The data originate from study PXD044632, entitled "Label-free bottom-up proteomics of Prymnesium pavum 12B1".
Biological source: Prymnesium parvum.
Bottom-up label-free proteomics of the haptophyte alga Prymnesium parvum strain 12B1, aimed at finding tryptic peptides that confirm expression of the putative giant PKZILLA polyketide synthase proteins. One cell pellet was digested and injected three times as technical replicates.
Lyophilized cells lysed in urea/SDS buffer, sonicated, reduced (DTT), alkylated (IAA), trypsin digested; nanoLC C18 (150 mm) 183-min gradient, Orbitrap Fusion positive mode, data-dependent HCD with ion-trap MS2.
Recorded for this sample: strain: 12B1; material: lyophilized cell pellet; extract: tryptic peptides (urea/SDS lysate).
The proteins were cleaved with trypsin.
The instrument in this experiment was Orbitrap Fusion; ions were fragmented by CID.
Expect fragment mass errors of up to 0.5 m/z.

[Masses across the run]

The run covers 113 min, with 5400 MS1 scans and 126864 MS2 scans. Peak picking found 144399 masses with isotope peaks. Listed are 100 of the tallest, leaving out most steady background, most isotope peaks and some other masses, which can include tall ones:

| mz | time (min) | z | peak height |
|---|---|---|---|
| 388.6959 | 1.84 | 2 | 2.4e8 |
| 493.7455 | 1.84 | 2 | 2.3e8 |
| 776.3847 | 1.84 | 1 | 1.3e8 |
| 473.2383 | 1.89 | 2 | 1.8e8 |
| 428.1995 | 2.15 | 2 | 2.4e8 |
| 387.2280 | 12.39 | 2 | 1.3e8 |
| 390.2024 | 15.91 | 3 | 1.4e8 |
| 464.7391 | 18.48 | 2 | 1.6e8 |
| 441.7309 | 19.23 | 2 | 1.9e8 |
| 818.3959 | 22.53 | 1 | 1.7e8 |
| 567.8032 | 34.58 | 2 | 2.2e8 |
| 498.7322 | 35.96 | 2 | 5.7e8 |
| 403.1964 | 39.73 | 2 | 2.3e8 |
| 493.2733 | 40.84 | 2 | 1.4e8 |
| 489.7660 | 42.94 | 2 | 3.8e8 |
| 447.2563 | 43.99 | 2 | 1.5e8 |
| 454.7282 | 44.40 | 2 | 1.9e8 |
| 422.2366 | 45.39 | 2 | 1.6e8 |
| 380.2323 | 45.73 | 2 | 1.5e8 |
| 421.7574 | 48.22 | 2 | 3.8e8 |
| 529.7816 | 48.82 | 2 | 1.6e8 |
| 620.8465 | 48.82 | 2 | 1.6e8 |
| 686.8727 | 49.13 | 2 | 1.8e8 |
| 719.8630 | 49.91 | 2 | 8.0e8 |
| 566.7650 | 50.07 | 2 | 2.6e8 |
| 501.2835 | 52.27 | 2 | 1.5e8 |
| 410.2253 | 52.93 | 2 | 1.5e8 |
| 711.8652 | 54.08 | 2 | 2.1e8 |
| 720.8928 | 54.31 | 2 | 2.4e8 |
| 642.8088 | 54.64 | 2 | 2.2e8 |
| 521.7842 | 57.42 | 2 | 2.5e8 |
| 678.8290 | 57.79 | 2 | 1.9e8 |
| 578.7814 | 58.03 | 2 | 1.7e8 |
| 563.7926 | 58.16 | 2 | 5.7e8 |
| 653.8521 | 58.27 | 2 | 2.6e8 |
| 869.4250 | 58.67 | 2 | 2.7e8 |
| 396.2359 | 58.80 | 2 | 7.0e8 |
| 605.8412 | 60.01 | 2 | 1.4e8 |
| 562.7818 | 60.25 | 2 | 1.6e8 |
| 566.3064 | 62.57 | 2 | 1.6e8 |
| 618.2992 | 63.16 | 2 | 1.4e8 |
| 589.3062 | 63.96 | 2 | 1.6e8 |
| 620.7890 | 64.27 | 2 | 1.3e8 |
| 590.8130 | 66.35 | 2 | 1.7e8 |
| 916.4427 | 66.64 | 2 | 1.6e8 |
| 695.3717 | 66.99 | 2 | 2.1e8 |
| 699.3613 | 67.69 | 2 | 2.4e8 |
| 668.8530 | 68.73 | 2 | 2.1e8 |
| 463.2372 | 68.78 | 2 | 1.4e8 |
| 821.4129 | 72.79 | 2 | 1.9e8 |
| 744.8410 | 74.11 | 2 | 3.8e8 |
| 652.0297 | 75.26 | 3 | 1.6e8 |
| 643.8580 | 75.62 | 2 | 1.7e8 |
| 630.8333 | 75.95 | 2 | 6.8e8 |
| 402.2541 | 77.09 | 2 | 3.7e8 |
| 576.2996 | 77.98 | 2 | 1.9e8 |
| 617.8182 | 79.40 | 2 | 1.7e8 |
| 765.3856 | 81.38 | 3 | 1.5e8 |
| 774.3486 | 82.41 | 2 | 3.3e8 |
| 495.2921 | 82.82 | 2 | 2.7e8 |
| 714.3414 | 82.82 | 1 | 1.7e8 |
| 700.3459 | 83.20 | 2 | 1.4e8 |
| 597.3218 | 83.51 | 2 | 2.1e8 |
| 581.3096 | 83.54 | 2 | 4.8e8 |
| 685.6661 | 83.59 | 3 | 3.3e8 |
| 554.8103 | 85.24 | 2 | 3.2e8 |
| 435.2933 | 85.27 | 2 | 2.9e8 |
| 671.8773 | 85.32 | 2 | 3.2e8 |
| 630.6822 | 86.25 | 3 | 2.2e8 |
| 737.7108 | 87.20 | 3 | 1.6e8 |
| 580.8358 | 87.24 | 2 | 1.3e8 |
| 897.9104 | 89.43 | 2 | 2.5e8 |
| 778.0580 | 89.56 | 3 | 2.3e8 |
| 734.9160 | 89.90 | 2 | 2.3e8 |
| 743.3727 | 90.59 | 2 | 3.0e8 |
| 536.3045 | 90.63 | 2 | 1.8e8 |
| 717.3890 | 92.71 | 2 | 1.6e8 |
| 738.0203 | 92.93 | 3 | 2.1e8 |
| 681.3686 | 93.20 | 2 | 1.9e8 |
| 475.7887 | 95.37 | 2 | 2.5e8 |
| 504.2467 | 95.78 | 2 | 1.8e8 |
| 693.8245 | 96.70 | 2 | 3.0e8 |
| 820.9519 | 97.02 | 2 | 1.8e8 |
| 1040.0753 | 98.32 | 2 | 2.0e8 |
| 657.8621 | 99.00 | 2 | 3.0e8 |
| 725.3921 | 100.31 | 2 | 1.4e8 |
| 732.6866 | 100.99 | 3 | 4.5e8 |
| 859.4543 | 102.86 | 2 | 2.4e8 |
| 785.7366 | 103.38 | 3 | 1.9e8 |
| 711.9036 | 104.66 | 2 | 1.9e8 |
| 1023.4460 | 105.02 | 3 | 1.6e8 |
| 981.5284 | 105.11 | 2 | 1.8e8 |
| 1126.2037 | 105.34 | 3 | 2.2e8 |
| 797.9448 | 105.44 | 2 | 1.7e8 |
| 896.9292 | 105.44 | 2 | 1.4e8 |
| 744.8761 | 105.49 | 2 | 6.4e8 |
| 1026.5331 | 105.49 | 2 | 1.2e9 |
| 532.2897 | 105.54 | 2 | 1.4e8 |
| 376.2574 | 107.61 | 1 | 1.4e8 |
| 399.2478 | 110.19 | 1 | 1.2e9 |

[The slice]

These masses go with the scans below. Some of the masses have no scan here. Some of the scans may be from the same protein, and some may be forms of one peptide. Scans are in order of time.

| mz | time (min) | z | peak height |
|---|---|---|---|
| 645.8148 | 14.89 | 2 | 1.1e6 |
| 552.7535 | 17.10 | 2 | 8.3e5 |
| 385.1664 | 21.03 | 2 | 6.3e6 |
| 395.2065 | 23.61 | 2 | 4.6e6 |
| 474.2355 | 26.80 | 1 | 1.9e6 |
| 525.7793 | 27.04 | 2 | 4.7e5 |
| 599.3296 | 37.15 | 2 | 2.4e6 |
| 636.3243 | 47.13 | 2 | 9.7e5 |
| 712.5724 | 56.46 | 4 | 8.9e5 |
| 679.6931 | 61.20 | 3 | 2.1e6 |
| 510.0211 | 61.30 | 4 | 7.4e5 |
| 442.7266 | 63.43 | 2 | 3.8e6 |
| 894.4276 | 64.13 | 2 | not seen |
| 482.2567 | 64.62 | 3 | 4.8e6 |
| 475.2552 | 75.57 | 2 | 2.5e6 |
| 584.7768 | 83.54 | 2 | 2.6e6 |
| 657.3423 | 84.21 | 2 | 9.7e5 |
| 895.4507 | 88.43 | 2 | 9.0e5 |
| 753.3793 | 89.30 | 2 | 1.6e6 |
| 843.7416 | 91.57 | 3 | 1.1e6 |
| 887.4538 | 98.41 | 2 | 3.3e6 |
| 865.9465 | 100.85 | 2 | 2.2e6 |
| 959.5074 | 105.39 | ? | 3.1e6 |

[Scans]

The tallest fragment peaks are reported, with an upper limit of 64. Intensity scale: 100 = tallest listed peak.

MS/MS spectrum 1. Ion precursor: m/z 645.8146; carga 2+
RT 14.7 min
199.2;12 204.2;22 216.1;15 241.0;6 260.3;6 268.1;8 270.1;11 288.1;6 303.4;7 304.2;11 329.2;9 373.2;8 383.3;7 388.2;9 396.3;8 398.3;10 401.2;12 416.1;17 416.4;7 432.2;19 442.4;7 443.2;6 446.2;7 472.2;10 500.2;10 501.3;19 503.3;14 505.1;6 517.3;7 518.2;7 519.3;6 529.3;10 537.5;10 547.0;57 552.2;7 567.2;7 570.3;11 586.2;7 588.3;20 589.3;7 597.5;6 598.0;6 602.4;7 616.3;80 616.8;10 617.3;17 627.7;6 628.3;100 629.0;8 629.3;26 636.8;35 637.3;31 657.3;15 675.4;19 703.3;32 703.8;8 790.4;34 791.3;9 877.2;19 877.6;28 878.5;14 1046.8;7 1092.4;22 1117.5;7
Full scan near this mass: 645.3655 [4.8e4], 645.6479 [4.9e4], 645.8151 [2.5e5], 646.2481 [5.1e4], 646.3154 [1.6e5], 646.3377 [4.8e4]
Call: VVSQSSSPSGAER
Confidence in the match: very strong
From: Nucleoside diphosphate kinase, mitochondrial (AB1Y20_022949, A0AB34JCN9)
Ion assignments:
199.2;12[b2] 204.2;22[?] 216.1;15[?] 241.0;6[?] 260.3;6[?] 268.1;8[b3-18] 270.1;11[?] 288.1;6[?] 303.4;7[?] 304.2;11[y2] 329.2;9[?] 373.2;8[?] 383.3;7[?] 388.2;9[?] 396.3;8[b4-18] 398.3;10[?] 401.2;12[?] 416.1;17[?] 416.4;7[?] 432.2;19[y4] 442.4;7[?] 443.2;6[?] 446.2;7[?] 472.2;10[?] 500.2;10[?] 501.3;19[b5] 503.3;14[y10^2] 505.1;6[?] 517.3;7[?] 518.2;7[?] 519.3;6[y5] 529.3;10[?] 537.5;10[?] 547.0;57[y11^2] 552.2;7[?] 567.2;7[?] 570.3;11[b6-18] 586.2;7[?] 588.3;20[b6] 589.3;7[b6 iso1] 597.5;6[?] 598.0;6[?] 602.4;7[?] 616.3;80[y6] 616.8;10[?] 617.3;17[?] 627.7;6[?] 628.3;100[?] 629.0;8[?] 629.3;26[?] 636.8;35[parent-18^2] 637.3;31[?] 657.3;15[b7-18] 675.4;19[b7] 703.3;32[y7] 703.8;8[?] 790.4;34[y8] 791.3;9[y8 iso1] 877.2;19[?] 877.6;28[?] 878.5;14[?] 1046.8;7[?] 1092.4;22[y11] 1117.5;7[?]

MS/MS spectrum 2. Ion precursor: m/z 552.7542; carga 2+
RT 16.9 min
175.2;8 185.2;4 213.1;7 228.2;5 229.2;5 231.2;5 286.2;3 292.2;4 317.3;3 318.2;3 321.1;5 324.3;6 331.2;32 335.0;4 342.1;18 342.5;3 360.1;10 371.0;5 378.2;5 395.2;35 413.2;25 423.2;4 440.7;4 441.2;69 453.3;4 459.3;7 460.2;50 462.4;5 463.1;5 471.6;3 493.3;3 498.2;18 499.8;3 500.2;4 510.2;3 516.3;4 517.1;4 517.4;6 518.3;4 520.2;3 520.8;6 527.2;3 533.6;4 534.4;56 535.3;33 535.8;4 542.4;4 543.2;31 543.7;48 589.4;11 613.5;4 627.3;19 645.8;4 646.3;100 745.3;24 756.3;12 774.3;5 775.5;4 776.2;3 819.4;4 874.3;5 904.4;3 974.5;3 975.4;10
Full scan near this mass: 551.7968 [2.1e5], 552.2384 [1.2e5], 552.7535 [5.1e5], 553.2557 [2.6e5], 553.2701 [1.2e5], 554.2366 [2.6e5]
Call: ETEVGEEPSK
Confidence in the match: very strong
From: PPM-type phosphatase domain-containing protein (AB1Y20_010151, A0AB34K2U0)
Ion assignments:
175.2;8[?] 185.2;4[?] 213.1;7[b2-18] 228.2;5[?] 229.2;5[?] 231.2;5[b2] 286.2;3[?] 292.2;4[?] 317.3;3[?] 318.2;3[?] 321.1;5[?] 324.3;6[?] 331.2;32[y3] 335.0;4[?] 342.1;18[b3-18] 342.5;3[?] 360.1;10[b3] 371.0;5[?] 378.2;5[?] 395.2;35[?] 413.2;25[?] 423.2;4[?] 440.7;4[?] 441.2;69[b4-18] 453.3;4[?] 459.3;7[b4] 460.2;50[y4] 462.4;5[?] 463.1;5[?] 471.6;3[?] 493.3;3[?] 498.2;18[b5-18] 499.8;3[?] 500.2;4[?] 510.2;3[?] 516.3;4[b5] 517.1;4[?] 517.4;6[?] 518.3;4[?] 520.2;3[?] 520.8;6[?] 527.2;3[?] 533.6;4[?] 534.4;56[?] 535.3;33[?] 535.8;4[?] 542.4;4[?] 543.2;31[?] 543.7;48[parent-18^2] 589.4;11[y5] 613.5;4[?] 627.3;19[b6-18] 645.8;4[?] 646.3;100[y6] 745.3;24[y7] 756.3;12[b7-18] 774.3;5[b7] 775.5;4[?] 776.2;3[?] 819.4;4[?] 874.3;5[y8] 904.4;3[?] 974.5;3[?] 975.4;10[y9]

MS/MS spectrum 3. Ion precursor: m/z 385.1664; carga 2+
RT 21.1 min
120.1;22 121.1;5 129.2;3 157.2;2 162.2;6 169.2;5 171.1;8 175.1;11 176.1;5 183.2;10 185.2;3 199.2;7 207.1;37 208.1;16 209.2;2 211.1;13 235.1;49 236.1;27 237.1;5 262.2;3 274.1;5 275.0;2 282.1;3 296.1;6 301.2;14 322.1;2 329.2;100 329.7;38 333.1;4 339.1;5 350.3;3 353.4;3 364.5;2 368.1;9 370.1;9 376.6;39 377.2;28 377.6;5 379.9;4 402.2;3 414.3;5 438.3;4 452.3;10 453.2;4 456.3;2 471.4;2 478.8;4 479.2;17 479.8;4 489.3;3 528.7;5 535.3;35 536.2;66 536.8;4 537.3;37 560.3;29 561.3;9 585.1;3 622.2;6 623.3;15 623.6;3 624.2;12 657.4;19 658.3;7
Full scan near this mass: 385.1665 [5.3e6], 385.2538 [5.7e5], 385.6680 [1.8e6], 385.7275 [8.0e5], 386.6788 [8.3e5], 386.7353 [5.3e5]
Call: unidentified

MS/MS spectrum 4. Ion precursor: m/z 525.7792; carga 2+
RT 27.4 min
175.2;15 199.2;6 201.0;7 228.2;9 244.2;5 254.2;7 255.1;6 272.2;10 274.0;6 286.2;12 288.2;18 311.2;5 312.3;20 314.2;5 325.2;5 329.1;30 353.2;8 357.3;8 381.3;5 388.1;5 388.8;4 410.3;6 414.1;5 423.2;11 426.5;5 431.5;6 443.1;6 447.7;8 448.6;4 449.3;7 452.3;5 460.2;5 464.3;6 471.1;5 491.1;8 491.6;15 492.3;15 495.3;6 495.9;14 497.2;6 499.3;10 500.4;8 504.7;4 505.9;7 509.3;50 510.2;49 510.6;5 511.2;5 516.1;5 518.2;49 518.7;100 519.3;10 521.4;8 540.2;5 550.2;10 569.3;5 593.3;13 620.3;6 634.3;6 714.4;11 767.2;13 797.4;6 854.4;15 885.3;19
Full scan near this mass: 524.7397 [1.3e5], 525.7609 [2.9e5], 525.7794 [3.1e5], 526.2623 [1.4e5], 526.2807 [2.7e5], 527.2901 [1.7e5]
Call: not identified

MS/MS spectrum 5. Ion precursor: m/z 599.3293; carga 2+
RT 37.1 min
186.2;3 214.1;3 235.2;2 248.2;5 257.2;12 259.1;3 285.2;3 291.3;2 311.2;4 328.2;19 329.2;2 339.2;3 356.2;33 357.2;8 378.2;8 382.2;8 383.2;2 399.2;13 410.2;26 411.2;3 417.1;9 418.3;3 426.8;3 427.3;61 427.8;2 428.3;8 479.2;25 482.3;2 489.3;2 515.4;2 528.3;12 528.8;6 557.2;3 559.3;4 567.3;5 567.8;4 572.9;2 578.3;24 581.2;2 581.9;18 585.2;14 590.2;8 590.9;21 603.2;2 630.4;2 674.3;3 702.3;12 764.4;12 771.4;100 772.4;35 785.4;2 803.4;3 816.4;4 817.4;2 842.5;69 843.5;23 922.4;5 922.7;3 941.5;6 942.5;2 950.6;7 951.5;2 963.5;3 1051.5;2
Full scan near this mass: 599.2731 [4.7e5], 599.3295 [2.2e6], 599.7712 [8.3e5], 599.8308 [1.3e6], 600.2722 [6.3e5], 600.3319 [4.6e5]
Call: AANVAPNAAGITK
Confidence in the match: very strong
From: Calcineurin-like phosphoesterase domain-containing protein (AB1Y20_015068, A0AB34JXC5)
Ion assignments:
186.2;3[?] 214.1;3[?] 235.2;2[?] 248.2;5[y2] 257.2;12[b3] 259.1;3[?] 285.2;3[?] 291.3;2[?] 311.2;4[?] 328.2;19[a4] 329.2;2[?] 339.2;3[b4-17] 356.2;33[b4] 357.2;8[b4 iso1] 378.2;8[?] 382.2;8[?] 383.2;2[?] 399.2;13[a5] 410.2;26[b5-17] 411.2;3[b5-17 iso1] 417.1;9[?] 418.3;3[y4] 426.8;3[?] 427.3;61[b5] 427.8;2[?] 428.3;8[?] 479.2;25[?] 482.3;2[?] 489.3;2[y5] 515.4;2[?] 528.3;12[y11^2] 528.8;6[?] 557.2;3[?] 559.3;4[?] 567.3;5[?] 567.8;4[?] 572.9;2[?] 578.3;24[?] 581.2;2[?] 581.9;18[?] 585.2;14[?] 590.2;8[?] 590.9;21[?] 603.2;2[?] 630.4;2[?] 674.3;3[y7] 702.3;12[?] 764.4;12[?] 771.4;100[y8] 772.4;35[y8 iso1] 785.4;2[?] 803.4;3[?] 816.4;4[?] 817.4;2[?] 842.5;69[y9] 843.5;23[y9 iso1] 922.4;5[?] 922.7;3[?] 941.5;6[y10] 942.5;2[y10 iso1] 950.6;7[b11] 951.5;2[b11 iso1] 963.5;3[?] 1051.5;2[b12]

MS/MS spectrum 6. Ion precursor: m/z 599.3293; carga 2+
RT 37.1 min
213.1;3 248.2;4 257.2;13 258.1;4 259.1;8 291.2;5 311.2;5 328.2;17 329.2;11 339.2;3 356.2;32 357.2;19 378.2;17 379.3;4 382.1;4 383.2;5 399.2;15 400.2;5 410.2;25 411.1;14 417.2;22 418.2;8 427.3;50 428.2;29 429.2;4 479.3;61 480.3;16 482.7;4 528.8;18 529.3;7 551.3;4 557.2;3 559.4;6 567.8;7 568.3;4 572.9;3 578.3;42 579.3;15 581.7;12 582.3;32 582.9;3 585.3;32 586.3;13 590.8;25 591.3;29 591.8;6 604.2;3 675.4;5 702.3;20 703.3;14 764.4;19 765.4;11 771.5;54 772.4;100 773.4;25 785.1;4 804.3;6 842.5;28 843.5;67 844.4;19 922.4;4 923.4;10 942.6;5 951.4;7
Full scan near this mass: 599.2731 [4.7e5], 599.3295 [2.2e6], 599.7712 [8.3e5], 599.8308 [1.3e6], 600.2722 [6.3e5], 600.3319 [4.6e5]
The same precursor as scan 5 and at about the same time. Shared peaks include that scan's b3, b4, b5, y2, y8 and y9.
Call: AANVAPNAAGITK
Confidence in the match: strong
From: Calcineurin-like phosphoesterase domain-containing protein (AB1Y20_015068, A0AB34JXC5)
Ion assignments:
213.1;3[?] 248.2;4[y2] 257.2;13[b3] 258.1;4[?] 259.1;8[?] 291.2;5[?] 311.2;5[?] 328.2;17[a4] 329.2;11[?] 339.2;3[b4-17] 356.2;32[b4] 357.2;19[?] 378.2;17[?] 379.3;4[?] 382.1;4[?] 383.2;5[?] 399.2;15[a5] 400.2;5[?] 410.2;25[b5-17] 411.1;14[?] 417.2;22[?] 418.2;8[?] 427.3;50[b5] 428.2;29[?] 429.2;4[?] 479.3;61[?] 480.3;16[?] 482.7;4[?] 528.8;18[?] 529.3;7[?] 551.3;4[?] 557.2;3[?] 559.4;6[?] 567.8;7[?] 568.3;4[?] 572.9;3[?] 578.3;42[?] 579.3;15[?] 581.7;12[?] 582.3;32[?] 582.9;3[?] 585.3;32[?] 586.3;13[?] 590.8;25[?] 591.3;29[?] 591.8;6[?] 604.2;3[?] 675.4;5[?] 702.3;20[?] 703.3;14[?] 764.4;19[?] 765.4;11[?] 771.5;54[y8] 772.4;100[?] 773.4;25[?] 785.1;4[?] 804.3;6[?] 842.5;28[y9] 843.5;67[?] 844.4;19[?] 922.4;4[?] 923.4;10[?] 942.6;5[?] 951.4;7[?]

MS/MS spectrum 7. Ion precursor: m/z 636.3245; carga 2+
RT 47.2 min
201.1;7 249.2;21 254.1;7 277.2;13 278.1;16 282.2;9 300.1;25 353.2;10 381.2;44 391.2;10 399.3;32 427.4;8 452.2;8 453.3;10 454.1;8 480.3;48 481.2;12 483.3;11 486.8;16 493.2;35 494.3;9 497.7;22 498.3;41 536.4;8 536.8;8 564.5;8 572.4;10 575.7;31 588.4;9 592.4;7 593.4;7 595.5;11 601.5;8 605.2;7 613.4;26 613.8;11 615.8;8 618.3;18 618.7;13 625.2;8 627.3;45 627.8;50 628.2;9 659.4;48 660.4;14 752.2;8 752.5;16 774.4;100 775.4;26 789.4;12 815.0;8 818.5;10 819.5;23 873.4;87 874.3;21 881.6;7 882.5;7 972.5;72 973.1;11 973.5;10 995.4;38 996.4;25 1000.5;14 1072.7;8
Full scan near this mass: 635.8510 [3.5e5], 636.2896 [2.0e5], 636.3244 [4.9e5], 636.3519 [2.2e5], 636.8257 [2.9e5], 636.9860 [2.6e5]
Call: EAVVVDPGGDVSK
Confidence in the match: strong
From: Metallo-beta-lactamase domain-containing protein (AB1Y20_001087, A0AB34K9X2)
Ion assignments:
201.1;7[b2] 249.2;21[?] 254.1;7[?] 277.2;13[?] 278.1;16[?] 282.2;9[b3-18] 300.1;25[b3] 353.2;10[?] 381.2;44[b4-18] 391.2;10[?] 399.3;32[b4] 427.4;8[?] 452.2;8[?] 453.3;10[?] 454.1;8[?] 480.3;48[b5-18] 481.2;12[b5-18 iso1] 483.3;11[?] 486.8;16[y10^2] 493.2;35[?] 494.3;9[?] 497.7;22[?] 498.3;41[b5] 536.4;8[y11^2] 536.8;8[?] 564.5;8[?] 572.4;10[?] 575.7;31[?] 588.4;9[?] 592.4;7[?] 593.4;7[?] 595.5;11[?] 601.5;8[?] 605.2;7[?] 613.4;26[b6] 613.8;11[?] 615.8;8[?] 618.3;18[?] 618.7;13[?] 625.2;8[?] 627.3;45[?] 627.8;50[parent-18^2] 628.2;9[?] 659.4;48[y7] 660.4;14[y7 iso1] 752.2;8[?] 752.5;16[?] 774.4;100[y8] 775.4;26[y8 iso1] 789.4;12[?] 815.0;8[?] 818.5;10[?] 819.5;23[?] 873.4;87[y9] 874.3;21[y9 iso1] 881.6;7[?] 882.5;7[?] 972.5;72[y10] 973.1;11[?] 973.5;10[?] 995.4;38[?] 996.4;25[?] 1000.5;14[?] 1072.7;8[?]

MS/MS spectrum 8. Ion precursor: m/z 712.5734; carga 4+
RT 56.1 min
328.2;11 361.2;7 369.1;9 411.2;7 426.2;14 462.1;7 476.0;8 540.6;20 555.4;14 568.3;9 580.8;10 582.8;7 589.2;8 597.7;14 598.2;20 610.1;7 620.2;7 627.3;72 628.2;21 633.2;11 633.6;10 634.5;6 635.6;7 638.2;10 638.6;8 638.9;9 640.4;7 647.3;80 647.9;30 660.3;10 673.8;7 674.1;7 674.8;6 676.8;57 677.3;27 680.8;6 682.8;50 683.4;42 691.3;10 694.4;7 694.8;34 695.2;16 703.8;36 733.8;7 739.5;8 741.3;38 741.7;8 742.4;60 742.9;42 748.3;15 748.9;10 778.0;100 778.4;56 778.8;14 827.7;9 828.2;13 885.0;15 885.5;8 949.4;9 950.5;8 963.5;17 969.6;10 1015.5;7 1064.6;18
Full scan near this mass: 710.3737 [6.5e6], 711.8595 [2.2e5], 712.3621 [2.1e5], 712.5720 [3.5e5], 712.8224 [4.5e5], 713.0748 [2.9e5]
Call: NGRPSDPPEEDVAMNEEEGAEPKPPR
Confidence in the match: very strong
From: PPM-type phosphatase domain-containing protein (AB1Y20_010151, A0AB34K2U0)
Ion assignments:
328.2;11[b3] 361.2;7[?] 369.1;9[y3] 411.2;7[b8^2] 426.2;14[?] 462.1;7[?] 476.0;8[b9^2] 540.6;20[b10^2] 555.4;14[y10^2] 568.3;9[?] 580.8;10[?] 582.8;7[?] 589.2;8[?] 597.7;14[b11^2] 598.2;20[?] 610.1;7[?] 620.2;7[?] 627.3;72[b6] 628.2;21[b6 iso1] 633.2;11[?] 633.6;10[y17^3] 634.5;6[?] 635.6;7[?] 638.2;10[?] 638.6;8[?] 638.9;9[?] 640.4;7[?] 647.3;80[b12^2] 647.9;30[?] 660.3;10[?] 673.8;7[b13-18^2] 674.1;7[?] 674.8;6[?] 676.8;57[y12^2 or y18^3] 677.3;27[?] 680.8;6[?] 682.8;50[b13^2] 683.4;42[?] 691.3;10[?] 694.4;7[?] 694.8;34[?] 695.2;16[?] 703.8;36[?] 733.8;7[?] 739.5;8[b14-18^2] 741.3;38[y20^3] 741.7;8[?] 742.4;60[y13^2] 742.9;42[?] 748.3;15[b14^2] 748.9;10[?] 778.0;100[y14^2] 778.4;56[?] 778.8;14[?] 827.7;9[y15^2] 828.2;13[?] 885.0;15[y16^2] 885.5;8[?] 949.4;9[y17^2] 950.5;8[?] 963.5;17[y9-17] 969.6;10[?] 1015.5;7[?] 1064.6;18[?]

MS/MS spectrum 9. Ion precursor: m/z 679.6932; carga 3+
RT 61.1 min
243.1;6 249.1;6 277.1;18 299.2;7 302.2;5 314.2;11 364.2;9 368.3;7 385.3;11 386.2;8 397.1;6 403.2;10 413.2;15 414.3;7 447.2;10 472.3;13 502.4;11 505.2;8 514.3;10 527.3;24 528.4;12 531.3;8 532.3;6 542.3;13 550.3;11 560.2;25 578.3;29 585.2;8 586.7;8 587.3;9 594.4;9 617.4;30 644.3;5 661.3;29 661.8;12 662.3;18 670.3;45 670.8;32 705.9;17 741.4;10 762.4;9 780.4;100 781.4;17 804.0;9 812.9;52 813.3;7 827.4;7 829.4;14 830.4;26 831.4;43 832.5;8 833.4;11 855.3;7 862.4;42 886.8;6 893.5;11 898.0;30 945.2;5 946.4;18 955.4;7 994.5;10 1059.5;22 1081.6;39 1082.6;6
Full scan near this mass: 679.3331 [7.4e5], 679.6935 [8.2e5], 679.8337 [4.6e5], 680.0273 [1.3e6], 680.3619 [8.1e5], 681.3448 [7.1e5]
Call: GGQAVTLSNDHKPFLPVEK
Confidence in the match: very strong
From: PPM-type phosphatase domain-containing protein (AB1Y20_010151, A0AB34K2U0)
Ion assignments:
243.1;6[b3] 249.1;6[?] 277.1;18[?] 299.2;7[?] 302.2;5[?] 314.2;11[b4] 364.2;9[?] 368.3;7[?] 385.3;11[a5] 386.2;8[?] 397.1;6[?] 403.2;10[?] 413.2;15[b5] 414.3;7[?] 447.2;10[?] 472.3;13[y4] 502.4;11[?] 505.2;8[?] 514.3;10[b6] 527.3;24[?] 528.4;12[?] 531.3;8[?] 532.3;6[?] 542.3;13[?] 550.3;11[?] 560.2;25[?] 578.3;29[?] 585.2;8[y5] 586.7;8[?] 587.3;9[?] 594.4;9[?] 617.4;30[?] 644.3;5[?] 661.3;29[?] 661.8;12[?] 662.3;18[?] 670.3;45[?] 670.8;32[?] 705.9;17[y12^2] 741.4;10[?] 762.4;9[y13^2] 780.4;100[?] 781.4;17[?] 804.0;9[y14-18^2] 812.9;52[y14^2] 813.3;7[?] 827.4;7[?] 829.4;14[y7] 830.4;26[?] 831.4;43[?] 832.5;8[?] 833.4;11[?] 855.3;7[?] 862.4;42[y15^2] 886.8;6[?] 893.5;11[?] 898.0;30[y16^2] 945.2;5[?] 946.4;18[b18^2] 955.4;7[?] 994.5;10[?] 1059.5;22[?] 1081.6;39[?] 1082.6;6[?]

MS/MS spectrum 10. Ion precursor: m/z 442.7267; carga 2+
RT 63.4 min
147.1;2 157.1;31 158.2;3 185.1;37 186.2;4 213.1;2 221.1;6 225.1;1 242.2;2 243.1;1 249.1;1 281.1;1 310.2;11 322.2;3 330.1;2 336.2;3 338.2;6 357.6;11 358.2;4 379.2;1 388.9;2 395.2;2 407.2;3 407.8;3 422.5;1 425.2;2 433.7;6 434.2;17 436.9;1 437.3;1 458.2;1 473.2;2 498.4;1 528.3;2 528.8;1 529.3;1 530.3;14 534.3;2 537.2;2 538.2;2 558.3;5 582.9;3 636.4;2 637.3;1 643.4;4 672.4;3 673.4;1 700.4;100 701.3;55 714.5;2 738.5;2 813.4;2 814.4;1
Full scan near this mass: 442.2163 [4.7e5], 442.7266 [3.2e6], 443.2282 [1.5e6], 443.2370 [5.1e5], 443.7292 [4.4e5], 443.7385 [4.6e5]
Call: ALGDFAYK
Confidence in the match: very strong
From: PPM-type phosphatase domain-containing protein (AB1Y20_010151, A0AB34K2U0)
Ion assignments:
147.1;2[?] 157.1;31[a2] 158.2;3[?] 185.1;37[b2] 186.2;4[?] 213.1;2[?] 221.1;6[?] 225.1;1[?] 242.2;2[?] 243.1;1[?] 249.1;1[?] 281.1;1[?] 310.2;11[y2] 322.2;3[y5^2] 330.1;2[?] 336.2;3[?] 338.2;6[?] 357.6;11[?] 358.2;4[?] 379.2;1[?] 388.9;2[?] 395.2;2[?] 407.2;3[y7^2] 407.8;3[?] 422.5;1[?] 425.2;2[?] 433.7;6[parent-18^2] 434.2;17[?] 436.9;1[?] 437.3;1[?] 458.2;1[?] 473.2;2[?] 498.4;1[?] 528.3;2[y4] 528.8;1[?] 529.3;1[?] 530.3;14[?] 534.3;2[?] 537.2;2[?] 538.2;2[?] 558.3;5[b6-17] 582.9;3[?] 636.4;2[?] 637.3;1[?] 643.4;4[y5] 672.4;3[?] 673.4;1[?] 700.4;100[y6] 701.3;55[y6 iso1] 714.5;2[?] 738.5;2[?] 813.4;2[?] 814.4;1[?]

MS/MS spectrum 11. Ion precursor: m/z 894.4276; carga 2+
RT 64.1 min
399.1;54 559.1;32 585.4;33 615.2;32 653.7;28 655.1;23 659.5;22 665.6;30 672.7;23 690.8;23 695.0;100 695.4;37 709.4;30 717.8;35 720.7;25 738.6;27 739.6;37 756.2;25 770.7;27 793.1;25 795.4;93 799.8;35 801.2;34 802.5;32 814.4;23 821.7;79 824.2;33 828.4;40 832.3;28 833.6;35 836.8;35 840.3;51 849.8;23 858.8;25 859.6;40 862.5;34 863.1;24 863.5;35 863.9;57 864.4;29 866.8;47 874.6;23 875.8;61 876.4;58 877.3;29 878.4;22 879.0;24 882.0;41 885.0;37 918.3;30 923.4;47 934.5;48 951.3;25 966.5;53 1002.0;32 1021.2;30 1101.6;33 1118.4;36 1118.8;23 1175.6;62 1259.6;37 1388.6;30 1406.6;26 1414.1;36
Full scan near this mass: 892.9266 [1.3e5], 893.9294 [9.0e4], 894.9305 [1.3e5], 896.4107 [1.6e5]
Call: VVLEGDGPSAAC[Carbamidomethyl]EQISR
Confidence in the match: very strong
From: Mitochondrial fission process protein 1 (AB1Y20_020238, A0AB34JSX4)
Ion assignments:
399.1;54[?] 559.1;32[?] 585.4;33[?] 615.2;32[?] 653.7;28[?] 655.1;23[?] 659.5;22[?] 665.6;30[?] 672.7;23[?] 690.8;23[?] 695.0;100[?] 695.4;37[?] 709.4;30[?] 717.8;35[?] 720.7;25[?] 738.6;27[?] 739.6;37[?] 756.2;25[?] 770.7;27[?] 793.1;25[?] 795.4;93[y15^2] 799.8;35[?] 801.2;34[?] 802.5;32[?] 814.4;23[?] 821.7;79[?] 824.2;33[?] 828.4;40[?] 832.3;28[?] 833.6;35[?] 836.8;35[?] 840.3;51[?] 849.8;23[?] 858.8;25[?] 859.6;40[?] 862.5;34[?] 863.1;24[?] 863.5;35[y7] 863.9;57[?] 864.4;29[?] 866.8;47[?] 874.6;23[?] 875.8;61[?] 876.4;58[?] 877.3;29[?] 878.4;22[?] 879.0;24[?] 882.0;41[?] 885.0;37[?] 918.3;30[?] 923.4;47[?] 934.5;48[y8] 951.3;25[?] 966.5;53[?] 1002.0;32[?] 1021.2;30[?] 1101.6;33[?] 1118.4;36[y10] 1118.8;23[?] 1175.6;62[y11] 1259.6;37[?] 1388.6;30[?] 1406.6;26[?] 1414.1;36[?]

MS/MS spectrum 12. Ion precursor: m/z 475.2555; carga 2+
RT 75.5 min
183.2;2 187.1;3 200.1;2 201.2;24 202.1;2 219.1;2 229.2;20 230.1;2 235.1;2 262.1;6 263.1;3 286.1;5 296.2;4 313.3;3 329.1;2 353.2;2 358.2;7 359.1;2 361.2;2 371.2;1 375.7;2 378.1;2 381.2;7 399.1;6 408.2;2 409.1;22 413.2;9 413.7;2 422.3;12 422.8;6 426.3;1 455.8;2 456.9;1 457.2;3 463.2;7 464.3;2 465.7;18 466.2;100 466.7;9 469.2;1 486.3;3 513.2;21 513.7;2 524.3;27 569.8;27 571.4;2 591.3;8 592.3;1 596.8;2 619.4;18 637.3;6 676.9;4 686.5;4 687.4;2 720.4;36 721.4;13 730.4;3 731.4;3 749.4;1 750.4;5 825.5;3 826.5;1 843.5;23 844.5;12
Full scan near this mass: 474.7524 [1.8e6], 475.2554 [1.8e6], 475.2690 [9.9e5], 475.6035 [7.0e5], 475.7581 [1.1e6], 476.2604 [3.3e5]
Call: QALLDFSR
Confidence in the match: strong
Could also be: DLEKPFLS picked at isotope +1 [very weak]
From: Calcineurin-like phosphoesterase domain-containing protein (AB1Y20_015068, A0AB34JXC5)
Ion assignments under the best match:
183.2;2[?] 187.1;3[?] 200.1;2[?] 201.2;24[?] 202.1;2[?] 219.1;2[?] 229.2;20[?] 230.1;2[?] 235.1;2[?] 262.1;6[y2] 263.1;3[?] 286.1;5[?] 296.2;4[b3-17] 313.3;3[b3] 329.1;2[?] 353.2;2[?] 358.2;7[?] 359.1;2[?] 361.2;2[?] 371.2;1[?] 375.7;2[y6^2] 378.1;2[?] 381.2;7[?] 399.1;6[?] 408.2;2[b4-18] 409.1;22[y3] 413.2;9[?] 413.7;2[?] 422.3;12[?] 422.8;6[?] 426.3;1[?] 455.8;2[?] 456.9;1[?] 457.2;3[?] 463.2;7[?] 464.3;2[?] 465.7;18[?] 466.2;100[parent-18^2] 466.7;9[?] 469.2;1[?] 486.3;3[?] 513.2;21[?] 513.7;2[?] 524.3;27[y4 or b5-17] 569.8;27[?] 571.4;2[?] 591.3;8[?] 592.3;1[?] 596.8;2[?] 619.4;18[y5-18] 637.3;6[y5] 676.9;4[?] 686.5;4[?] 687.4;2[?] 720.4;36[?] 721.4;13[?] 730.4;3[?] 731.4;3[?] 749.4;1[?] 750.4;5[y6] 825.5;3[?] 826.5;1[?] 843.5;23[?] 844.5;12[?]

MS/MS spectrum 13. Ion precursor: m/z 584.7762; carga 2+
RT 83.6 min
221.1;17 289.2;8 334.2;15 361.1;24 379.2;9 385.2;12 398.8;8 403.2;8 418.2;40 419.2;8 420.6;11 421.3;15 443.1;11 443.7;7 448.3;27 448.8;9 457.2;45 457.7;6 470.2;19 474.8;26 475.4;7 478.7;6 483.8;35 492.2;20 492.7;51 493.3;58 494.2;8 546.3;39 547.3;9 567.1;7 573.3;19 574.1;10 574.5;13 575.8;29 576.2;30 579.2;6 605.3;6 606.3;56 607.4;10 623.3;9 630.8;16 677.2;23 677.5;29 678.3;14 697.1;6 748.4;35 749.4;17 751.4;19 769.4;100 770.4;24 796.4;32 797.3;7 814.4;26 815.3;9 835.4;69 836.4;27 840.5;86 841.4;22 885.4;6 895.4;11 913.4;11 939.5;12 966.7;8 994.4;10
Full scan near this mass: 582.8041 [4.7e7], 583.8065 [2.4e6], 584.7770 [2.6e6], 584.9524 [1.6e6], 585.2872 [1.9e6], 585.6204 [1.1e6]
Call: YGLSAMQGWR
Confidence in the match: very strong
From: PPM-type phosphatase domain-containing protein (AB1Y20_010151, A0AB34K2U0)
Ion assignments:
221.1;17[b2] 289.2;8[?] 334.2;15[b3] 361.1;24[y2] 379.2;9[?] 385.2;12[?] 398.8;8[?] 403.2;8[b4-18] 418.2;40[y3] 419.2;8[y3 iso1] 420.6;11[?] 421.3;15[b4] 443.1;11[?] 443.7;7[?] 448.3;27[?] 448.8;9[?] 457.2;45[?] 457.7;6[?] 470.2;19[?] 474.8;26[y8^2] 475.4;7[?] 478.7;6[?] 483.8;35[?] 492.2;20[b5] 492.7;51[?] 493.3;58[?] 494.2;8[?] 546.3;39[y4] 547.3;9[y4 iso1] 567.1;7[?] 573.3;19[?] 574.1;10[?] 574.5;13[?] 575.8;29[?] 576.2;30[parent-18^2] 579.2;6[?] 605.3;6[b6-18] 606.3;56[?] 607.4;10[?] 623.3;9[b6] 630.8;16[?] 677.2;23[?] 677.5;29[?] 678.3;14[?] 697.1;6[?] 748.4;35[y6] 749.4;17[y6 iso1] 751.4;19[b7] 769.4;100[?] 770.4;24[?] 796.4;32[?] 797.3;7[?] 814.4;26[?] 815.3;9[?] 835.4;69[y7] 836.4;27[y7 iso1] 840.5;86[?] 841.4;22[?] 885.4;6[?] 895.4;11[?] 913.4;11[?] 939.5;12[?] 966.7;8[?] 994.4;10[b9]

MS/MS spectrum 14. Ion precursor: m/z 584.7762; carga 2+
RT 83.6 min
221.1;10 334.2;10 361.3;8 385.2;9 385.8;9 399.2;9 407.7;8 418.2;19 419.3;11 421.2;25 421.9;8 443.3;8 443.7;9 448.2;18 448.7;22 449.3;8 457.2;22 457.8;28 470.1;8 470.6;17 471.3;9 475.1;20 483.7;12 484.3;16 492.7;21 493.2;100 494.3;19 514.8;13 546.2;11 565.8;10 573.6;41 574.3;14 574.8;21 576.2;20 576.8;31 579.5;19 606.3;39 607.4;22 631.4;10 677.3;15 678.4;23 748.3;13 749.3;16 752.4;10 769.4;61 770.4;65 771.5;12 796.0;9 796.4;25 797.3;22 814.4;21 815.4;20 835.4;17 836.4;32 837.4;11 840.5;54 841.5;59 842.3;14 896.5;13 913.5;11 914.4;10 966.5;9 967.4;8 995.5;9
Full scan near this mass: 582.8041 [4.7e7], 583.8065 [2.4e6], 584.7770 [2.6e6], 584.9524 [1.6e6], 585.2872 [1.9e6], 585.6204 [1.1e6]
The same precursor as scan 13 and at about the same time. The peaks in common include that scan's b2, b3, b4, y2, y3, y4, y6 and y7.
Call: YGLSAMQGWR
Confidence in the match: strong
From: PPM-type phosphatase domain-containing protein (AB1Y20_010151, A0AB34K2U0)
Ion assignments:
221.1;10[b2] 334.2;10[b3] 361.3;8[y2] 385.2;9[?] 385.8;9[?] 399.2;9[?] 407.7;8[?] 418.2;19[y3] 419.3;11[?] 421.2;25[b4] 421.9;8[?] 443.3;8[?] 443.7;9[?] 448.2;18[?] 448.7;22[?] 449.3;8[?] 457.2;22[?] 457.8;28[?] 470.1;8[?] 470.6;17[?] 471.3;9[?] 475.1;20[?] 483.7;12[?] 484.3;16[?] 492.7;21[?] 493.2;100[?] 494.3;19[?] 514.8;13[?] 546.2;11[y4] 565.8;10[?] 573.6;41[?] 574.3;14[?] 574.8;21[?] 576.2;20[?] 576.8;31[parent-17^2] 579.5;19[?] 606.3;39[?] 607.4;22[?] 631.4;10[?] 677.3;15[y5] 678.4;23[?] 748.3;13[y6] 749.3;16[?] 752.4;10[?] 769.4;61[?] 770.4;65[?] 771.5;12[?] 796.0;9[?] 796.4;25[?] 797.3;22[?] 814.4;21[?] 815.4;20[?] 835.4;17[y7] 836.4;32[?] 837.4;11[?] 840.5;54[?] 841.5;59[?] 842.3;14[?] 896.5;13[?] 913.5;11[?] 914.4;10[?] 966.5;9[?] 967.4;8[?] 995.5;9[?]

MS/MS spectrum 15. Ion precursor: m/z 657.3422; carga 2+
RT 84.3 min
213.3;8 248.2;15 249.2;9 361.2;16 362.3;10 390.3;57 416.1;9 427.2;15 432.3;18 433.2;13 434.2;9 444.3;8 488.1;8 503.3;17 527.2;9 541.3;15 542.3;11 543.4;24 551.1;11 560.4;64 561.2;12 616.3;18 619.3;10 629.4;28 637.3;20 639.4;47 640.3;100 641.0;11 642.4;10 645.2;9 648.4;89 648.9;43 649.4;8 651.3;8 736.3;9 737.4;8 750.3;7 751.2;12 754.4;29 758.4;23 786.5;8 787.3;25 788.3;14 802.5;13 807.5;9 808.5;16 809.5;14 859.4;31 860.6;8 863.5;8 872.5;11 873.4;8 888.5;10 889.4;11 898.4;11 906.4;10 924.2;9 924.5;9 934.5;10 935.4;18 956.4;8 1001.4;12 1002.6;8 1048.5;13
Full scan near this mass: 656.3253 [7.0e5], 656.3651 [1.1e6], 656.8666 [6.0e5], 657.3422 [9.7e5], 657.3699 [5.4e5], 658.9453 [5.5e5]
Call: SYGFTVVGISQR
Confidence in the match: strong
From: Calcineurin-like phosphoesterase domain-containing protein (AB1Y20_015068, A0AB34JXC5)
Ion assignments:
213.3;8[?] 248.2;15[?] 249.2;9[?] 361.2;16[?] 362.3;10[?] 390.3;57[y3] 416.1;9[?] 427.2;15[a4] 432.3;18[?] 433.2;13[?] 434.2;9[?] 444.3;8[?] 488.1;8[?] 503.3;17[y4] 527.2;9[?] 541.3;15[?] 542.3;11[?] 543.4;24[?] 551.1;11[?] 560.4;64[y5] 561.2;12[y5 iso1] 616.3;18[?] 619.3;10[?] 629.4;28[?] 637.3;20[b6-18] 639.4;47[?] 640.3;100[?] 641.0;11[?] 642.4;10[y6-17] 645.2;9[?] 648.4;89[parent-18^2] 648.9;43[?] 649.4;8[?] 651.3;8[?] 736.3;9[b7-18] 737.4;8[?] 750.3;7[?] 751.2;12[?] 754.4;29[b7] 758.4;23[y7] 786.5;8[?] 787.3;25[?] 788.3;14[?] 802.5;13[?] 807.5;9[?] 808.5;16[?] 809.5;14[?] 859.4;31[y8] 860.6;8[y8 iso1] 863.5;8[?] 872.5;11[?] 873.4;8[?] 888.5;10[?] 889.4;11[?] 898.4;11[?] 906.4;10[b9-18] 924.2;9[?] 924.5;9[b9] 934.5;10[?] 935.4;18[?] 956.4;8[?] 1001.4;12[?] 1002.6;8[?] 1048.5;13[?]

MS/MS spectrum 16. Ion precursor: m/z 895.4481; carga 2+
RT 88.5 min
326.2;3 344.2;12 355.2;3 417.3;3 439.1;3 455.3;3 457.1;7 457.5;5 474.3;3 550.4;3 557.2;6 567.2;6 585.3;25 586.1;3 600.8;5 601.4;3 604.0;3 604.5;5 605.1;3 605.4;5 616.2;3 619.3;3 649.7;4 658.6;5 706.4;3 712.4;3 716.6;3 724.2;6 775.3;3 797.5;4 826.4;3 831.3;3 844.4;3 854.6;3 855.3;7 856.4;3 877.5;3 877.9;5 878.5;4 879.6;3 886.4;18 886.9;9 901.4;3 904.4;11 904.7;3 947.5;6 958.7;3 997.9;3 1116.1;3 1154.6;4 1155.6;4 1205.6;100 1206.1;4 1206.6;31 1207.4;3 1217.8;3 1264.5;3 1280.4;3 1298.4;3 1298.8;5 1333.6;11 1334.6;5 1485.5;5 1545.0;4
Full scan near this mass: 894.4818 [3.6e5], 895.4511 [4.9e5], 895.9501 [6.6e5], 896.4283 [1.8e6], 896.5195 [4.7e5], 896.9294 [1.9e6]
Call: TELLQPGM[Oxidation]PDEAFVVK
Confidence in the match: strong
From: PPM-type phosphatase domain-containing protein (AB1Y20_010151, A0AB34K2U0)
Ion assignments:
326.2;3[b3-18] 344.2;12[b3] 355.2;3[?] 417.3;3[?] 439.1;3[b4-18] 455.3;3[?] 457.1;7[b4] 457.5;5[?] 474.3;3[y4-18] 550.4;3[?] 557.2;6[a5] 567.2;6[b5-18] 585.3;25[b5] 586.1;3[b5 iso1] 600.8;5[?] 601.4;3[?] 604.0;3[?] 604.5;5[?] 605.1;3[?] 605.4;5[?] 616.2;3[?] 619.3;3[?] 649.7;4[?] 658.6;5[?] 706.4;3[?] 712.4;3[?] 716.6;3[?] 724.2;6[?] 775.3;3[?] 797.5;4[?] 826.4;3[?] 831.3;3[?] 844.4;3[?] 854.6;3[?] 855.3;7[?] 856.4;3[?] 877.5;3[?] 877.9;5[?] 878.5;4[?] 879.6;3[?] 886.4;18[?] 886.9;9[?] 901.4;3[?] 904.4;11[y8] 904.7;3[?] 947.5;6[?] 958.7;3[?] 997.9;3[?] 1116.1;3[?] 1154.6;4[?] 1155.6;4[?] 1205.6;100[y11] 1206.1;4[?] 1206.6;31[?] 1207.4;3[?] 1217.8;3[?] 1264.5;3[?] 1280.4;3[?] 1298.4;3[?] 1298.8;5[b12] 1333.6;11[y12] 1334.6;5[y12 iso1] 1485.5;5[?] 1545.0;4[?]

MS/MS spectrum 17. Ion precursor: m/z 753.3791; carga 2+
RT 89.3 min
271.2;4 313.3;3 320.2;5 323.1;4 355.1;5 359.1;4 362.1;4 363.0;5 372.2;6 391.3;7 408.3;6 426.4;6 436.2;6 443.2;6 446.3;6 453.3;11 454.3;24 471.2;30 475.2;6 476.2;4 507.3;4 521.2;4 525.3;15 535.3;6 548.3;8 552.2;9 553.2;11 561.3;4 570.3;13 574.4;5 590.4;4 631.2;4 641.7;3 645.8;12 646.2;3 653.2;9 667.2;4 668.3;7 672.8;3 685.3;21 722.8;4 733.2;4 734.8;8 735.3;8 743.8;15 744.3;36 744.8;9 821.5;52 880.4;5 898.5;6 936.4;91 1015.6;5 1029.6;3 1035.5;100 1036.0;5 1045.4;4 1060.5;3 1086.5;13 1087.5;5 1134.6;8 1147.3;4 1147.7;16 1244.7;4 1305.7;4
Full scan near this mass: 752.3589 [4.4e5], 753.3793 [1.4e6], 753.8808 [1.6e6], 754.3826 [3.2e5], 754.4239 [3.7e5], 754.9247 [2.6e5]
Call: SLGNVVDPYDALSR
Confidence in the match: very strong
From: Nucleoside diphosphate kinase, mitochondrial (AB1Y20_022949, A0AB34JCN9)
Ion assignments:
271.2;4[?] 313.3;3[?] 320.2;5[?] 323.1;4[?] 355.1;5[b4-17] 359.1;4[?] 362.1;4[?] 363.0;5[?] 372.2;6[b4] 391.3;7[?] 408.3;6[?] 426.4;6[?] 436.2;6[?] 443.2;6[a5] 446.3;6[y4] 453.3;11[b5-18] 454.3;24[b5-17] 471.2;30[b5] 475.2;6[?] 476.2;4[?] 507.3;4[?] 521.2;4[?] 525.3;15[?] 535.3;6[?] 548.3;8[?] 552.2;9[b6-18] 553.2;11[b6-17] 561.3;4[y5] 570.3;13[b6] 574.4;5[?] 590.4;4[?] 631.2;4[?] 641.7;3[?] 645.8;12[?] 646.2;3[?] 653.2;9[y12^2] 667.2;4[?] 668.3;7[b7-17] 672.8;3[?] 685.3;21[b7] 722.8;4[?] 733.2;4[?] 734.8;8[?] 735.3;8[?] 743.8;15[?] 744.3;36[parent-18^2] 744.8;9[?] 821.5;52[y7] 880.4;5[?] 898.5;6[?] 936.4;91[y8] 1015.6;5[?] 1029.6;3[?] 1035.5;100[y9] 1036.0;5[?] 1045.4;4[?] 1060.5;3[b10] 1086.5;13[?] 1087.5;5[?] 1134.6;8[y10] 1147.3;4[?] 1147.7;16[?] 1244.7;4[b12] 1305.7;4[y12]

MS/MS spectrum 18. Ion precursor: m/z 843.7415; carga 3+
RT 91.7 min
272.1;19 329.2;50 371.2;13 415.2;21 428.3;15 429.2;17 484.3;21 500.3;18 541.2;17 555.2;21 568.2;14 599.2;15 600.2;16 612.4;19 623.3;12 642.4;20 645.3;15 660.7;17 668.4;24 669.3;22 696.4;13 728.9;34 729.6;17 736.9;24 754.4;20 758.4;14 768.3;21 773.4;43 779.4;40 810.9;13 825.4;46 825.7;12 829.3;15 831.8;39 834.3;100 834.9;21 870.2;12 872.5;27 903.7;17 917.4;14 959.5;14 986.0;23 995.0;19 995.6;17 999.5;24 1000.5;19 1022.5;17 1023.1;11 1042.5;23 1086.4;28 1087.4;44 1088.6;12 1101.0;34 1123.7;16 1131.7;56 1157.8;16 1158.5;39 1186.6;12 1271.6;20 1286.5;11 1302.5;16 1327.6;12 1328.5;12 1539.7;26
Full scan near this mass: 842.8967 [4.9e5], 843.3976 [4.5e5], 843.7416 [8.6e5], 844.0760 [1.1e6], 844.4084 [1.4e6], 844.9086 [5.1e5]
Call: QLPEVENGQDQSGSTSVMTLVGPR
Confidence in the match: strong
From: PPM-type phosphatase domain-containing protein (AB1Y20_010151, A0AB34K2U0)
Ion assignments:
272.1;19[y2] 329.2;50[y3] 371.2;13[?] 415.2;21[?] 428.3;15[y4] 429.2;17[?] 484.3;21[?] 500.3;18[?] 541.2;17[y5] 555.2;21[?] 568.2;14[?] 599.2;15[?] 600.2;16[?] 612.4;19[?] 623.3;12[?] 642.4;20[y6] 645.3;15[?] 660.7;17[?] 668.4;24[a6] 669.3;22[?] 696.4;13[b6] 728.9;34[?] 729.6;17[?] 736.9;24[?] 754.4;20[?] 758.4;14[?] 768.3;21[y15^2] 773.4;43[y7] 779.4;40[?] 810.9;13[?] 825.4;46[?] 825.7;12[?] 829.3;15[b16^2] 831.8;39[y16^2] 834.3;100[?] 834.9;21[?] 870.2;12[?] 872.5;27[y8] 903.7;17[?] 917.4;14[y18^2] 959.5;14[y9] 986.0;23[b19-18^2] 995.0;19[b19^2] 995.6;17[b9] 999.5;24[?] 1000.5;19[?] 1022.5;17[?] 1023.1;11[?] 1042.5;23[y10-18 or b20-18^2] 1086.4;28[?] 1087.4;44[?] 1088.6;12[?] 1101.0;34[b21^2] 1123.7;16[?] 1131.7;56[?] 1157.8;16[?] 1158.5;39[?] 1186.6;12[?] 1271.6;20[?] 1286.5;11[?] 1302.5;16[?] 1327.6;12[?] 1328.5;12[?] 1539.7;26[?]

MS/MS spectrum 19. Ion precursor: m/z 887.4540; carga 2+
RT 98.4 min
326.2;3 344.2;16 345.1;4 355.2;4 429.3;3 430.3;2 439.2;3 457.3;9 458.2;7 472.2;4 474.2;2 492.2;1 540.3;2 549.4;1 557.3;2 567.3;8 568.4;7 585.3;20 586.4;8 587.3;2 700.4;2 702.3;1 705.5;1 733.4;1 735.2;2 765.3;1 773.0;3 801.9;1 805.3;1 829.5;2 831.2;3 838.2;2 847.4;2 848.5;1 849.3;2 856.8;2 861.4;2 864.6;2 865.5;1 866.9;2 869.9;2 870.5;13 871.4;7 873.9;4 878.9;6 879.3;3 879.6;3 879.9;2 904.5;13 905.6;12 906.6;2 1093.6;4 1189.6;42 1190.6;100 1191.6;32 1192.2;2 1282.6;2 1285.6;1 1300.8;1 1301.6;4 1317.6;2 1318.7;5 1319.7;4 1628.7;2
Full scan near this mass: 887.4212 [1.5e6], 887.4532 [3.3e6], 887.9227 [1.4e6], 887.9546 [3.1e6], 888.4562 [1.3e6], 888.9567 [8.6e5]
Compared with scan 16, this peptide measures about 15.99 Da lighter. The peaks in common include that scan's b3, b4, b5 and y8. Shifted by that mass: scan 16's b12 to 1282.6, y11 to 1189.6.
Call: TELLQPGMPDEAFVVK
Confidence in the match: strong
From: PPM-type phosphatase domain-containing protein (AB1Y20_010151, A0AB34K2U0)
Ion assignments:
326.2;3[b3-18] 344.2;16[b3] 345.1;4[?] 355.2;4[?] 429.3;3[a4] 430.3;2[?] 439.2;3[b4-18] 457.3;9[b4] 458.2;7[?] 472.2;4[?] 474.2;2[?] 492.2;1[?] 540.3;2[?] 549.4;1[?] 557.3;2[a5] 567.3;8[b5-18] 568.4;7[?] 585.3;20[b5] 586.4;8[b5 iso1] 587.3;2[?] 700.4;2[?] 702.3;1[?] 705.5;1[?] 733.4;1[?] 735.2;2[?] 765.3;1[?] 773.0;3[?] 801.9;1[?] 805.3;1[?] 829.5;2[?] 831.2;3[?] 838.2;2[?] 847.4;2[?] 848.5;1[?] 849.3;2[?] 856.8;2[?] 861.4;2[?] 864.6;2[?] 865.5;1[?] 866.9;2[?] 869.9;2[?] 870.5;13[b8] 871.4;7[b8 iso1] 873.9;4[?] 878.9;6[?] 879.3;3[?] 879.6;3[?] 879.9;2[?] 904.5;13[y8] 905.6;12[?] 906.6;2[?] 1093.6;4[?] 1189.6;42[y11] 1190.6;100[?] 1191.6;32[?] 1192.2;2[?] 1282.6;2[b12] 1285.6;1[?] 1300.8;1[?] 1301.6;4[?] 1317.6;2[?] 1318.7;5[?] 1319.7;4[?] 1628.7;2[?]

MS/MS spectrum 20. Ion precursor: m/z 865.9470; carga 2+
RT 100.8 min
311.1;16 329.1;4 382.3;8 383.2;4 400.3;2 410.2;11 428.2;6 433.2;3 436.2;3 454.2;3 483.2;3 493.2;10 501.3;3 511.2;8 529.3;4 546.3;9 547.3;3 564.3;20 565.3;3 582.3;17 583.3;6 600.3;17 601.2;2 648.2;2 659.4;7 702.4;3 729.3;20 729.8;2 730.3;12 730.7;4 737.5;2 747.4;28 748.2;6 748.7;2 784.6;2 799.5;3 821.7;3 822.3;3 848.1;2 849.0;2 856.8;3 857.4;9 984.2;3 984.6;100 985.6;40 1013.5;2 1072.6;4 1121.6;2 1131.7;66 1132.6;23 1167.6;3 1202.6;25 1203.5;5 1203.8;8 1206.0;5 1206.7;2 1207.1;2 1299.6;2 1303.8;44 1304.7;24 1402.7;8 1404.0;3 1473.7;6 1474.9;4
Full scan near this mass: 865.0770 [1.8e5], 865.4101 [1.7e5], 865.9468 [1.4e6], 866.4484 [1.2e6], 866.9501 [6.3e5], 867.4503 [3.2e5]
Call: EQAVTAFPEVIIEER
Confidence in the match: very strong
From: PPM-type phosphatase domain-containing protein (AB1Y20_010151, A0AB34K2U0)
Ion assignments:
311.1;16[b3-18] 329.1;4[b3] 382.3;8[?] 383.2;4[?] 400.3;2[a4] 410.2;11[b4-18] 428.2;6[b4] 433.2;3[y3] 436.2;3[?] 454.2;3[?] 483.2;3[?] 493.2;10[y8^2] 501.3;3[a5] 511.2;8[b5-18] 529.3;4[?] 546.3;9[y4] 547.3;3[y4 iso1] 564.3;20[?] 565.3;3[?] 582.3;17[b6-18] 583.3;6[?] 600.3;17[b6] 601.2;2[b6 iso1] 648.2;2[?] 659.4;7[y5] 702.4;3[?] 729.3;20[b7-18] 729.8;2[?] 730.3;12[?] 730.7;4[?] 737.5;2[y13^2] 747.4;28[b7] 748.2;6[?] 748.7;2[?] 784.6;2[?] 799.5;3[?] 821.7;3[?] 822.3;3[?] 848.1;2[?] 849.0;2[?] 856.8;3[?] 857.4;9[?] 984.2;3[?] 984.6;100[y8] 985.6;40[y8 iso1] 1013.5;2[?] 1072.6;4[b10] 1121.6;2[?] 1131.7;66[y9] 1132.6;23[y9 iso1] 1167.6;3[b11-18] 1202.6;25[y10] 1203.5;5[y10 iso1] 1203.8;8[?] 1206.0;5[?] 1206.7;2[?] 1207.1;2[?] 1299.6;2[?] 1303.8;44[y11] 1304.7;24[y11 iso1] 1402.7;8[y12] 1404.0;3[?] 1473.7;6[y13] 1474.9;4[y13 iso1]

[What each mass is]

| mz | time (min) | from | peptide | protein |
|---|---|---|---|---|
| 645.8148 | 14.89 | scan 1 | VVSQSSSPSGAER | Nucleoside diphosphate kinase, mitochondrial (A0AB34JCN9) |
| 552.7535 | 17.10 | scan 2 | ETEVGEEPSK | PPM-type phosphatase domain-containing protein (A0AB34K2U0) |
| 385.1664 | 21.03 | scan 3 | unknown | - |
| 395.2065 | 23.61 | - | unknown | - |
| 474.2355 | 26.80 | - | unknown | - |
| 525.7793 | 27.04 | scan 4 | unknown | - |
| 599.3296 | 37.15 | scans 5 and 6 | AANVAPNAAGITK | Calcineurin-like phosphoesterase domain-containing protein (A0AB34JXC5) |
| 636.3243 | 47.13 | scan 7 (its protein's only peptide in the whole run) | EAVVVDPGGDVSK | Metallo-beta-lactamase domain-containing protein (A0AB34K9X2) (rests on one peptide) |
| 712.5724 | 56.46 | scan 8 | NGRPSDPPEEDVAMNEEEGAEPKPPR | PPM-type phosphatase domain-containing protein (A0AB34K2U0) |
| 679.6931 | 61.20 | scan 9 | GGQAVTLSNDHKPFLPVEK | PPM-type phosphatase domain-containing protein (A0AB34K2U0) |
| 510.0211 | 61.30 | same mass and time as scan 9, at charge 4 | GGQAVTLSNDHKPFLPVEK | PPM-type phosphatase domain-containing protein (A0AB34K2U0) |
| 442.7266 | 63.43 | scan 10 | ALGDFAYK | PPM-type phosphatase domain-containing protein (A0AB34K2U0) |
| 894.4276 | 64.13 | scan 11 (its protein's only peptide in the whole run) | VVLEGDGPSAAC[Carbamidomethyl]EQISR | Mitochondrial fission process protein 1 (A0AB34JSX4) (rests on one peptide) |
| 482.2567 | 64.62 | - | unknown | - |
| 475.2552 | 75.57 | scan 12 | QALLDFSR | Calcineurin-like phosphoesterase domain-containing protein (A0AB34JXC5) |
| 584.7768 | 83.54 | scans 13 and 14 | YGLSAMQGWR | PPM-type phosphatase domain-containing protein (A0AB34K2U0) |
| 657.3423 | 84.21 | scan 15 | SYGFTVVGISQR | Calcineurin-like phosphoesterase domain-containing protein (A0AB34JXC5) |
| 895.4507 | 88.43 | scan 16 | TELLQPGM[Oxidation]PDEAFVVK | PPM-type phosphatase domain-containing protein (A0AB34K2U0) |
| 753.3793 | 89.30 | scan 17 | SLGNVVDPYDALSR | Nucleoside diphosphate kinase, mitochondrial (A0AB34JCN9) |
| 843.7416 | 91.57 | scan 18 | QLPEVENGQDQSGSTSVMTLVGPR | PPM-type phosphatase domain-containing protein (A0AB34K2U0) |
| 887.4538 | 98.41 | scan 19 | TELLQPGMPDEAFVVK | PPM-type phosphatase domain-containing protein (A0AB34K2U0) |
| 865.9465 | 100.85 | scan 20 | EQAVTAFPEVIIEER | PPM-type phosphatase domain-containing protein (A0AB34K2U0) |
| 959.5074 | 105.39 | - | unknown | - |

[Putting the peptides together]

- Scans 1 and 17: 2 peptides of Nucleoside diphosphate kinase, mitochondrial (AB1Y20_022949, A0AB34JCN9). These scans cover residues 31-43 and 512-525 of its 914 residues.
- Scans 2, 8, 9, 10, 13, 14, 16, 18, 19 and 20: 8 peptides of PPM-type phosphatase domain-containing protein (AB1Y20_010151, A0AB34K2U0). These scans cover residues 13-22, 26-35, 83-98, 116-139, 156-174, 198-205, 214-228 and 262-287 of its 331 residues.
- Scans 5, 6, 12 and 15: 3 peptides of Calcineurin-like phosphoesterase domain-containing protein (AB1Y20_015068, A0AB34JXC5). These scans cover residues 126-133, 354-365 and 435-447 of its 582 residues.